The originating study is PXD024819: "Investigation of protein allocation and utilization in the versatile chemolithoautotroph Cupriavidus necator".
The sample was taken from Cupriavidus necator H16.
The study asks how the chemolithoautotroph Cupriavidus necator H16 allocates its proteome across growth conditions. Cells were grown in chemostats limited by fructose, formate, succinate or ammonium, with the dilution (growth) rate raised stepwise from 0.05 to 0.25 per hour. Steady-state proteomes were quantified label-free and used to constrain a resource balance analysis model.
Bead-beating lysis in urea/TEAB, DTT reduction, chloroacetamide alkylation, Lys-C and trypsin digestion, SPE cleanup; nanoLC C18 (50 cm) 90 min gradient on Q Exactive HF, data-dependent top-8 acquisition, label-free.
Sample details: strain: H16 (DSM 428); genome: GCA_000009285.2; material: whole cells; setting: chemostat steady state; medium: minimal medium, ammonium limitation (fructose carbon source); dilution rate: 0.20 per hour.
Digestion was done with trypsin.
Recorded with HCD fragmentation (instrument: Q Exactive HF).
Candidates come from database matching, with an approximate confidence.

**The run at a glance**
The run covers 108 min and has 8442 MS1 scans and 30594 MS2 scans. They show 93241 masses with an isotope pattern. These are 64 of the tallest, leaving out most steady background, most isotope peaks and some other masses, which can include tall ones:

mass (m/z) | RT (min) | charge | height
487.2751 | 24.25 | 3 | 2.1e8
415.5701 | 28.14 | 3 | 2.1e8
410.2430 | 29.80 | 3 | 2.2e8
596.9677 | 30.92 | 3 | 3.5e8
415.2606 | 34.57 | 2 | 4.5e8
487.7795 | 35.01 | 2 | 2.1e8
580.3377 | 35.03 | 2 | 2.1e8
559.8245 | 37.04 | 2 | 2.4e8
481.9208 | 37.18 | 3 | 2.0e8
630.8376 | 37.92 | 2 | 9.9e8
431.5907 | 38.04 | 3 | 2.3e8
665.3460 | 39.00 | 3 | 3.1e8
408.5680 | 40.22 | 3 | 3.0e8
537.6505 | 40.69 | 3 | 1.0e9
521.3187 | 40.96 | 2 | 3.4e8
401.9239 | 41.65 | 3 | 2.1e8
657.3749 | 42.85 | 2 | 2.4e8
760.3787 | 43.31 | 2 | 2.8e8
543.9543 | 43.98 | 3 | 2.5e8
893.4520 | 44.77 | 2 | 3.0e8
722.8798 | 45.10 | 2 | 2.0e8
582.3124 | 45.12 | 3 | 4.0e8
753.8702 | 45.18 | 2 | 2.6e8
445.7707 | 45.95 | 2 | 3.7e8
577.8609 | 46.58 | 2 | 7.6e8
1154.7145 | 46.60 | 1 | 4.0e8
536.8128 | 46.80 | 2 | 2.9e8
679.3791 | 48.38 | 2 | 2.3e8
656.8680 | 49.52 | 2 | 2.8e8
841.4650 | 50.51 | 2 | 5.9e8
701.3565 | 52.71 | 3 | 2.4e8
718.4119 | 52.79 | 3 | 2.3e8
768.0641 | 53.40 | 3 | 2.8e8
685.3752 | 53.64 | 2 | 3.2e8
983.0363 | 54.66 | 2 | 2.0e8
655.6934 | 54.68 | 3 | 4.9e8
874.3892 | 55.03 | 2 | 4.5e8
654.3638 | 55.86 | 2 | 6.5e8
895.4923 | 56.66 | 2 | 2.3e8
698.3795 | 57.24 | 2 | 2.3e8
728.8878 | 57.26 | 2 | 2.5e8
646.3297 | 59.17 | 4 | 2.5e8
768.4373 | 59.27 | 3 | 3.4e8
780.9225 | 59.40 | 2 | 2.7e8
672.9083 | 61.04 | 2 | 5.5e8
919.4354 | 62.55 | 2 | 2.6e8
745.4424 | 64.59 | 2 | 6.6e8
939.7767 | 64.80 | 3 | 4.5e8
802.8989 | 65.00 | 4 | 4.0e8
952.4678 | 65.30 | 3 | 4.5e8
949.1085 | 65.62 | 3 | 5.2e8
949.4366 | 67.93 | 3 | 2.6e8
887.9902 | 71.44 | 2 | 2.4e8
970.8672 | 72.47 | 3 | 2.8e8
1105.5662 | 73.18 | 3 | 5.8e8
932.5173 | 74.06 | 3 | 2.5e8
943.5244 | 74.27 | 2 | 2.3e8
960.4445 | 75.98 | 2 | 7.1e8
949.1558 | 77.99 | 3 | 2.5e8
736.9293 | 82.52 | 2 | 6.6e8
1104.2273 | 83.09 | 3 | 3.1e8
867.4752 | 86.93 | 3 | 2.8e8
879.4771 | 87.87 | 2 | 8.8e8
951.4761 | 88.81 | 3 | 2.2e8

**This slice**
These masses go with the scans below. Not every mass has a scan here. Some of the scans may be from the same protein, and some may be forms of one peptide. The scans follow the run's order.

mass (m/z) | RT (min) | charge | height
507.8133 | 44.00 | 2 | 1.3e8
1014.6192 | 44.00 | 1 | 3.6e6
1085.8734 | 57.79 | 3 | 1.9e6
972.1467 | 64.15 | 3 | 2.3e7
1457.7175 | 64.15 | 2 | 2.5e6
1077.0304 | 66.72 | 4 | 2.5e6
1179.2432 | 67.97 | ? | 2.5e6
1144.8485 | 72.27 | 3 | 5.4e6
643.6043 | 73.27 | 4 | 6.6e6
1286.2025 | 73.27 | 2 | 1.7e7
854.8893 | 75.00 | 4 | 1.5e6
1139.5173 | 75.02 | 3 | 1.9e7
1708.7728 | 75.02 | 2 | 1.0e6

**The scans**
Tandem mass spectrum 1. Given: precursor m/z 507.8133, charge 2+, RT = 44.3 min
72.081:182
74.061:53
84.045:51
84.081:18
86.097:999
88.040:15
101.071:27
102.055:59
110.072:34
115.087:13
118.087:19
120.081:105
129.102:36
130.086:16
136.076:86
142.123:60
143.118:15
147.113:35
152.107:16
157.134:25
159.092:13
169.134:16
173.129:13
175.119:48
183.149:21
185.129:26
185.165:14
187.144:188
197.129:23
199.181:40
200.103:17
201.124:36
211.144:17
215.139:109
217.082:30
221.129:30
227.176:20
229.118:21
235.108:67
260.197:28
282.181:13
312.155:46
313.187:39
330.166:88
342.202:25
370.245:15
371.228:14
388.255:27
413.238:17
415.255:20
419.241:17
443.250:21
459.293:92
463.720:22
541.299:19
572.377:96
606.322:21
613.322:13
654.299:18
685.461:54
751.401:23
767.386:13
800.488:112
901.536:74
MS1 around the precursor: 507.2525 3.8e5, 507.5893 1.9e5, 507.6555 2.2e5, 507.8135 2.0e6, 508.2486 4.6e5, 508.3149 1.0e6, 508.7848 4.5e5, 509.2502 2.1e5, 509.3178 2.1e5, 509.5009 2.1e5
Ion assignments:
74.06,immonium T
84.05,immonium Q-NH3
84.08,immonium K-NH3
86.10,immonium L/I
88.04,immonium D
101.07,immonium Q
129.10,y1-H2O
130.09,y1-NH3
147.11,y1
157.13,internal IA-CO
185.13,internal IA
187.14,a2
197.13,b2-H2O
199.18,internal II-CO
200.10,internal AQ
201.12,internal DI-CO
215.14,b2
217.08,internal TD
227.18,internal II
229.12,internal DI
260.20,y2
312.16,b3-H2O
313.19,internal IAQ
330.17,b3
342.20,internal DII
370.25,y3-H2O
371.23,y3-NH3
388.26,y3
413.24,internal DIIA
415.26,a4
443.25,b4
459.29,y4
572.38,y5
685.46,y6
800.49,y7
901.54,y8
Candidate sequences: {"ITDIIAQLK": "99%"}
From: NAD-reducing hydrogenase HoxS subunit alpha (hoxF, P22317)

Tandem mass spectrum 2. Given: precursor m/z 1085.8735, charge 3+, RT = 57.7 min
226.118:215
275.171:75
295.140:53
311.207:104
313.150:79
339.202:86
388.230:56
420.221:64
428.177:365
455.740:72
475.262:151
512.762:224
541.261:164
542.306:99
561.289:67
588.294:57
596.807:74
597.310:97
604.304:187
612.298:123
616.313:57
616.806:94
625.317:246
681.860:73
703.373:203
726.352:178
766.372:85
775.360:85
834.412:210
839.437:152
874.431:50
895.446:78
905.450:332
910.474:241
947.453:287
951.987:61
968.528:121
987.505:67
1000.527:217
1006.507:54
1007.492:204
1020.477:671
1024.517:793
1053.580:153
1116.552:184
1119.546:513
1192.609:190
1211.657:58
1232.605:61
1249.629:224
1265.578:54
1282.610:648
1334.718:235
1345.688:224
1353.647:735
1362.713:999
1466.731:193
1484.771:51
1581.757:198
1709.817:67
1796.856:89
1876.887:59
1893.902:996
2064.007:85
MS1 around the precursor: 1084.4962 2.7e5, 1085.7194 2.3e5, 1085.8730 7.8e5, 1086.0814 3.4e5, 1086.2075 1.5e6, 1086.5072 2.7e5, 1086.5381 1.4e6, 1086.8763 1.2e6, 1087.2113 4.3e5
Ion assignments:
226.12,internal PAG
295.14,internal PSQ-H2O
313.15,internal PSQ
339.20,internal PAGL
388.23,y3
420.22,b8^2+
428.18,internal PSQD
455.74,b9^2+
475.26,y4
512.76,b10^2+
541.26,internal PSQDI
561.29,b11^2+
588.29,b12-NH3^2+
596.81,b12^2+
597.31,b6
604.30,y5
612.30,internal PSQDIA
616.31,b13-H2O^2+
616.81,b13-NH3^2+
625.32,b13^2+
681.86,b14^2+
703.37,y6
726.35,b7
834.41,y7
839.44,b8
895.45,b18^2+
905.45,y8
910.47,b9
947.45,y17^2+
951.99,b19^2+
987.51,b20^2+
1006.51,b10-H2O
1007.49,b10-NH3
1020.48,y9
1024.52,b10
1116.55,y21^2+
1119.55,y10
1192.61,b12
1232.61,b13-NH3
1249.63,b13
1265.58,y11-NH3
1282.61,y11
1334.72,a14
1345.69,b14-NH3
1353.65,y12
1362.71,b14
1466.73,y13
1581.76,y14
1709.82,y15
1796.86,y16
1876.89,y17-NH3
1893.90,y17
2064.01,y19
Candidate sequences: {"QGRSPAEIANPAGLPSQDIAYVDAMVESNVR": "99%"}
From: NAD-reducing hydrogenase HoxS subunit alpha (hoxF, P22317)

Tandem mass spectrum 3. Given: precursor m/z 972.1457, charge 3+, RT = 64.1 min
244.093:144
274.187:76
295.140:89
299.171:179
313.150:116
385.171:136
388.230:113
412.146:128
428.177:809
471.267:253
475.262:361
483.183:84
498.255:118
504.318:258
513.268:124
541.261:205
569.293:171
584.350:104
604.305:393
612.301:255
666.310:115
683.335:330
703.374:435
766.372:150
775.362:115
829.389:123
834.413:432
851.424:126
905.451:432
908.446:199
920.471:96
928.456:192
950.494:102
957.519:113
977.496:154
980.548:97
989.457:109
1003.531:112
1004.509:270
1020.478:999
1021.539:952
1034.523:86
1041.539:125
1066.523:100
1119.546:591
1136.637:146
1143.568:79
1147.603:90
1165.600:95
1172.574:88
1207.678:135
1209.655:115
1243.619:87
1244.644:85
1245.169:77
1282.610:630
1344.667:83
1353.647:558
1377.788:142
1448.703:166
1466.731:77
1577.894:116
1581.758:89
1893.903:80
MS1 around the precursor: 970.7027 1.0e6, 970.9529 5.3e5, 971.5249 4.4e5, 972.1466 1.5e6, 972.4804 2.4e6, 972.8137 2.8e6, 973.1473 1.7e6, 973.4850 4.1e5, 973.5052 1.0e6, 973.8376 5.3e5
Compared with scan 2, the neutral mass is about 341.18 Da lighter. Shared peaks include that scan's y8, y9, y10, y11, y12, y13, y14 and y17. Shifted by that mass: scan 2's b7 to 385.17 (b4 here), b8 to 498.26 (b5 here), b9 to 569.29 (b6 here), b10 to 683.34 (b7 here), b12 to 851.42 (b9 here).
Ion assignments:
244.09,internal QD
274.19,y2
295.14,internal PSQ-H2O
299.17,internal IAN
313.15,internal PSQ
385.17,b4
388.23,y3
428.18,internal PSQD
475.26,y4
498.26,b5
541.26,internal PSQDI
569.29,b6
604.31,y5
612.30,internal PSQDIA
666.31,b7-NH3
683.34,b7
703.37,y6
834.41,y7
851.42,b9
905.45,y8
908.45,b10
1004.51,b11-NH3
1020.48,y9
1021.54,b11
1119.55,y10
1282.61,y11
1353.65,y12
1448.70,b15
1466.73,y13
1581.76,y14
1893.90,y17
Candidate sequences: {"SPAEIANPAGLPSQDIAYVDAMVESNVR": "99%"}
From: NAD-reducing hydrogenase HoxS subunit alpha (hoxF, P22317)

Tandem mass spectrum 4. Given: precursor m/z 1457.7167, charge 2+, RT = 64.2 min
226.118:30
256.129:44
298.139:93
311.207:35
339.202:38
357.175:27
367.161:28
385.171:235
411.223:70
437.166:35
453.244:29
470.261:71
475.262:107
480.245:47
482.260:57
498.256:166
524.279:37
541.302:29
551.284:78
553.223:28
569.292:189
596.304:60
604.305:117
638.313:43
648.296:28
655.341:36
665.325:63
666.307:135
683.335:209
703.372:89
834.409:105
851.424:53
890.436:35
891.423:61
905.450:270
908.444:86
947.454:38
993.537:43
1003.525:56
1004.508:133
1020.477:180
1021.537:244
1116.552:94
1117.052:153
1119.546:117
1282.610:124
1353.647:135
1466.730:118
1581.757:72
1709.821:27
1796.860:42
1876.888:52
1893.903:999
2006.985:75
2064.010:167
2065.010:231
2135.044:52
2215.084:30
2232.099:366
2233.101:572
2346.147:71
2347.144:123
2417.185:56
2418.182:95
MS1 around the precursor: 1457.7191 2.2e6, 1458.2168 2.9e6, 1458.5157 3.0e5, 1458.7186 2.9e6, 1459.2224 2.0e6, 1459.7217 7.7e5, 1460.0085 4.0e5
The same neutral mass as scan 3, in a different charge state and at about the same time. Recurring here: scan 3's y8, y9, y10, y11, y12, y13, y14 and y17.
Ion assignments:
226.12,internal PAG
256.13,b3
298.14,internal PAE
339.20,internal PAGL
357.18,a4
367.16,b4-H2O
385.17,b4
411.22,internal PAEI
470.26,a5
475.26,y4
480.25,b5-H2O
482.26,internal PAEIA
498.26,b5
541.30,a6
551.28,b6-H2O
569.29,b6
596.30,internal PAEIAN
604.31,y5
655.34,a7
665.33,b7-H2O
666.31,b7-NH3
683.34,b7
703.37,y6
834.41,y7
851.42,b9
890.44,b10-H2O
891.42,b10-NH3
905.45,y8
908.44,b10
947.45,y17^2+
993.54,a11
1003.53,b11-H2O
1004.51,b11-NH3
1020.48,y9
1021.54,b11
1116.55,y21^2+
1117.05,y21^2+ isotope
1119.55,y10
1282.61,y11
1353.65,y12
1466.73,y13
1581.76,y14
1709.82,y15
1796.86,y16
1876.89,y17-NH3
1893.90,y17
2006.99,y18
2064.01,y19
2065.01,y19 isotope
2135.04,y20
2215.08,y21-NH3
2232.10,y21
2233.10,y21 isotope
2346.15,y22
2347.14,y22 isotope
2417.19,y23
2418.18,y23 isotope
Candidate sequences: {"SPAEIANPAGLPSQDIAYVDAMVESNVR": "99%"}
From: NAD-reducing hydrogenase HoxS subunit alpha (hoxF, P22317)

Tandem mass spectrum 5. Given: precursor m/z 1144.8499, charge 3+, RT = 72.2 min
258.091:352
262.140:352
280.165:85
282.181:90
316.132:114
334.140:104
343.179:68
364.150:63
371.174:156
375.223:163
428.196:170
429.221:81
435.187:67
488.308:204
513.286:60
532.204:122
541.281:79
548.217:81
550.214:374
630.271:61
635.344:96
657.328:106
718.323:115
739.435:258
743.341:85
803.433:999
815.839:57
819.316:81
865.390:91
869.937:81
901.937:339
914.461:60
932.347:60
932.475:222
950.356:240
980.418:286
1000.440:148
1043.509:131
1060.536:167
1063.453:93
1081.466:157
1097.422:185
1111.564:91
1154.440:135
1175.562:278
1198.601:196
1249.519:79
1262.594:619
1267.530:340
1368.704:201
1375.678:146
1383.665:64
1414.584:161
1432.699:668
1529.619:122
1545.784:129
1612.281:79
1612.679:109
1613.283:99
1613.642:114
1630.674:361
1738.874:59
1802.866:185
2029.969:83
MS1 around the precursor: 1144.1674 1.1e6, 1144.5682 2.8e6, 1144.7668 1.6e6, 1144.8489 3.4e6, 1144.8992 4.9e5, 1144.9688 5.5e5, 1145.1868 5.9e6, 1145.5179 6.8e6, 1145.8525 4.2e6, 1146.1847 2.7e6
Ion assignments:
258.09,internal PC[+57.0215]
262.14,y2
316.13,b3-H2O
334.14,b3
364.15,internal FDT
371.17,internal PC[+57.0215]I
375.22,y3
428.20,internal PC[+57.0215]IG
435.19,b4
488.31,y4
532.20,b5-H2O
541.28,internal PC[+57.0215]IGL
548.22,internal PN[+0.9840]GMF
550.21,b5
635.34,y5
657.33,internal PAM[+15.9949]LID
739.44,y7-CH4SO
803.43,y7
819.32,b8
869.94,y16-CH4SO^2+
901.94,y16^2+
914.46,y8-H2O
932.35,b9-H2O
932.48,y8
950.36,b9
1043.51,y9-NH3
1060.54,y9
1097.42,b10
1111.56,y10-CH4SO
1154.44,b11
1175.56,y10
1198.60,y11-CH4SO
1249.52,b12-H2O
1262.59,y11
1267.53,b12
1368.70,y13-CH4SO
1375.68,y12
1432.70,y13
1529.62,b14
1545.78,y14
1613.64,b15-NH3
1630.67,b15
1738.87,y16-CH4SO
1802.87,y16
Candidate sequences: {"FGETDPN[+0.9840]GMFGLFDTPC[+57.0215]IGLSDQEPAM[+15.9949]LIDK": "95%"}
From: NAD-reducing hydrogenase HoxS subunit alpha (hoxF, P22317)

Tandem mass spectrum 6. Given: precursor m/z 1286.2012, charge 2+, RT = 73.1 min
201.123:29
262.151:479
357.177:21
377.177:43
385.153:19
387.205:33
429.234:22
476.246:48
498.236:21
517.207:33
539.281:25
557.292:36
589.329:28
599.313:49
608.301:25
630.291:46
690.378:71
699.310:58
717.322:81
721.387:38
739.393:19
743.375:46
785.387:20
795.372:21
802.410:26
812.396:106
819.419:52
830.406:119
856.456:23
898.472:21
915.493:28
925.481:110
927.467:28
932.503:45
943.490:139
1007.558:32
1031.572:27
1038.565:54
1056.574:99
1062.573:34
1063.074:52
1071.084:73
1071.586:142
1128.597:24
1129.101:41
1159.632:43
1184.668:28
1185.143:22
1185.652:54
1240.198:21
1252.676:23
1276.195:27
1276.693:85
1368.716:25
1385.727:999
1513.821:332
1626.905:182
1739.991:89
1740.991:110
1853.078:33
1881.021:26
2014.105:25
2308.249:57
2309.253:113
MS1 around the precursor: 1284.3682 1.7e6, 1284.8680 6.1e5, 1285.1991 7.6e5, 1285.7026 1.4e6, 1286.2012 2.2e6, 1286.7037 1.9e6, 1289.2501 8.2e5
Ion assignments:
201.12,b2
262.15,y2
357.18,internal LDQ
377.18,y3
387.21,internal C[+57.0215]LL
429.23,b4
476.25,y4
517.21,internal LDQC[+57.0215]
539.28,b5-H2O
557.29,b5
589.33,y5
690.38,y6
699.31,b6-H2O
717.32,b6
802.41,a7
812.40,b7-H2O
819.42,y7
830.41,b7
915.49,a8
925.48,b8-H2O
932.50,y8
943.49,b8
1031.57,y9
1038.57,b9-H2O
1056.57,b9
1062.57,y18-NH3^2+
1063.07,y18-NH3^2+ isotope
1071.08,y18^2+
1071.59,y18^2+ isotope
1128.60,y19^2+
1129.10,y19^2+ isotope
1159.63,y10
1184.67,b10
1185.14,y20^2+
1185.65,y20^2+ isotope
1276.20,precursor-H2O^2+
1276.69,precursor-NH3^2+
1385.73,y12
1513.82,y13
1626.91,y14
1739.99,y15
1740.99,y15 isotope
1853.08,y16
2308.25,b20
2309.25,b20 isotope
Candidate sequences: {"SLLDQC[+57.0215]LLLKPEQVIETIVDSR isolated at M+2": "99%"}
From: NAD-reducing hydrogenase HoxS subunit alpha (hoxF, P22317)

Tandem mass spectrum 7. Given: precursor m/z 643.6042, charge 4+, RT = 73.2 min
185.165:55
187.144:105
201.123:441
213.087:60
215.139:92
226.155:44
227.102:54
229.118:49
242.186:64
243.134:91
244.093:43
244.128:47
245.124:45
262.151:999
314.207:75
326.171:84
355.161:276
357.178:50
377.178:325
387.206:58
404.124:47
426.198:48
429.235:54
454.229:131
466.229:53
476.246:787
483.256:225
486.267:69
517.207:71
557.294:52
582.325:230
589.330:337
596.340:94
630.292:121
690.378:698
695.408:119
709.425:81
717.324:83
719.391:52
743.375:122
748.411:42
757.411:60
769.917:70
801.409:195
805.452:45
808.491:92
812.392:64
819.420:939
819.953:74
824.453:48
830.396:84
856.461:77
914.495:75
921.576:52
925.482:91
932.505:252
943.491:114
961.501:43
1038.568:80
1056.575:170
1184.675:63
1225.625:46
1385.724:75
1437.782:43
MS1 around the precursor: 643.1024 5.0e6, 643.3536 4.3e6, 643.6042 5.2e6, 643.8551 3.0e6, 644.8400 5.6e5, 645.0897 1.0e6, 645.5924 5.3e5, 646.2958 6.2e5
Ion assignments:
187.14,internal TI-CO
201.12,b2
215.14,internal TI
226.16,internal KP
227.10,internal PE
229.12,internal LD
242.19,internal LK
243.13,internal IE
244.09,internal DQ
245.12,y2-NH3
262.15,y2
314.21,b3
355.16,internal PEQ
357.18,internal LDQ
377.18,y3
387.21,internal C[+57.0215]LL
404.12,internal DQC[+57.0215]
429.24,b4
454.23,internal PEQV
476.25,y4
483.26,internal KPEQ
517.21,internal LDQC[+57.0215]
557.29,b5
589.33,y5
690.38,y6
717.32,b6
748.41,y13-H2O^2+
757.41,y13^2+
769.92,b13^2+
801.41,y7-H2O
812.39,b7-H2O
819.42,y7
914.50,y8-H2O
925.48,b8-H2O
932.51,y8
943.49,b8
1038.57,b9-H2O
1056.58,b9
1184.68,b10
1385.72,y12
Candidate sequences: {"SLLDQC[+57.0215]LLLKPEQVIETIVDSR isolated at M+2": "99%"}
From: NAD-reducing hydrogenase HoxS subunit alpha (hoxF, P22317)

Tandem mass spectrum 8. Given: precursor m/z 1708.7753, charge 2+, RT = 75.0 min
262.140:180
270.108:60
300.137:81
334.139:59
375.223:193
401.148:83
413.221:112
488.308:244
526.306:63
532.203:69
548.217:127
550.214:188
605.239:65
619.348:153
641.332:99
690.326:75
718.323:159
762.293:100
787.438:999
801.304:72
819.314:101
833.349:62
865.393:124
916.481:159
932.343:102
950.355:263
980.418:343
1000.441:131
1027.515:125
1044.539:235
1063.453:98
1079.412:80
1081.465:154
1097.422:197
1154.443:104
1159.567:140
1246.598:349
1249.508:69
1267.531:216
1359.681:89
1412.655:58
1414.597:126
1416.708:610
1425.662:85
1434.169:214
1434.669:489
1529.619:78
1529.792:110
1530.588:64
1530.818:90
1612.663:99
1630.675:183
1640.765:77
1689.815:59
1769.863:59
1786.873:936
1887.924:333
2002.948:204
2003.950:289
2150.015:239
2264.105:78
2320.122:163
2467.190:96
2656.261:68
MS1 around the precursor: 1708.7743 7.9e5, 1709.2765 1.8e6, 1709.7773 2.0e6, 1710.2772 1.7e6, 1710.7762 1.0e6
Compared with scan 5, the neutral mass is about 15.99 Da lighter. Recurring here: that scan's b10, b11, b12, b14, b15, y2, y3 and y4. Shifted by that mass: that scan's y5 to 619.35, y7 to 787.44, y8 to 916.48, y9 to 1044.54, y10 to 1159.57.
Ion assignments:
262.14,y2
270.11,internal PN[+0.9840]G
300.14,internal PAM
334.14,b3
375.22,y3
401.15,internal PN[+0.9840]GM
413.22,internal PAML
488.31,y4
526.31,internal PAMLI
532.20,b5-H2O
548.22,internal PN[+0.9840]GMF
550.21,b5
605.24,internal PN[+0.9840]GMFG
619.35,y5
641.33,internal PAMLID
762.29,b7
787.44,y7
801.30,b8-H2O
819.31,b8
916.48,y8
932.34,b9-H2O
950.36,b9
1027.52,y9-NH3
1044.54,y9
1079.41,b10-H2O
1097.42,b10
1154.44,b11
1159.57,y10
1246.60,y11
1249.51,b12-H2O
1267.53,b12
1359.68,y12
1414.60,b13
1416.71,y13
1425.66,y26-NH3^2+
1434.17,y26^2+
1434.67,y26^2+ isotope
1529.62,b14
1529.79,y14
1612.66,b15-H2O
1630.68,b15
1689.82,y15
1786.87,y16
1887.92,y17
2002.95,y18
2003.95,y18 isotope
2150.02,y19
2320.12,y21
2467.19,y22
Candidate sequences: {"FGETDPN[+0.9840]GMFGLFDTPC[+57.0215]IGLSDQEPAMLIDK": "95%"}
From: NAD-reducing hydrogenase HoxS subunit alpha (hoxF, P22317)

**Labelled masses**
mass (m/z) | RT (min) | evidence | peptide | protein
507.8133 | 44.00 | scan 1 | ITDIIAQLK | hoxF
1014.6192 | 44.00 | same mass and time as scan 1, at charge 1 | ITDIIAQLK | hoxF
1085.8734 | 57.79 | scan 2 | QGRSPAEIANPAGLPSQDIAYVDAMVESNVR | hoxF
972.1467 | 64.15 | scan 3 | SPAEIANPAGLPSQDIAYVDAMVESNVR | hoxF
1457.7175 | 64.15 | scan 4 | SPAEIANPAGLPSQDIAYVDAMVESNVR | hoxF
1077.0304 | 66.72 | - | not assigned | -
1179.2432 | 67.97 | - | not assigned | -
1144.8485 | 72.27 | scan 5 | FGETDPN[+0.9840]GMFGLFDTPC[+57.0215]IGLSDQEPAM[+15.9949]LIDK | hoxF
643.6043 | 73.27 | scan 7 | SLLDQC[+57.0215]LLLKPEQVIETIVDSR isolated at M+2 | hoxF
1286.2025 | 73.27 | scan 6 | SLLDQC[+57.0215]LLLKPEQVIETIVDSR isolated at M+2 | hoxF
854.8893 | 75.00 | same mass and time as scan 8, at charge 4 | FGETDPN[+0.9840]GMFGLFDTPC[+57.0215]IGLSDQEPAMLIDK | hoxF
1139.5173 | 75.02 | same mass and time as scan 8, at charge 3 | FGETDPN[+0.9840]GMFGLFDTPC[+57.0215]IGLSDQEPAMLIDK | hoxF
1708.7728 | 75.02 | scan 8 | FGETDPN[+0.9840]GMFGLFDTPC[+57.0215]IGLSDQEPAMLIDK | hoxF

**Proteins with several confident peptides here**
- Scans 1, 2, 3, 4, 5, 6, 7 and 8: 5 peptides of NAD-reducing hydrogenase HoxS subunit alpha (hoxF, P22317). These scans cover residues 100-130, 141-180 and 195-216 of its 602 residues.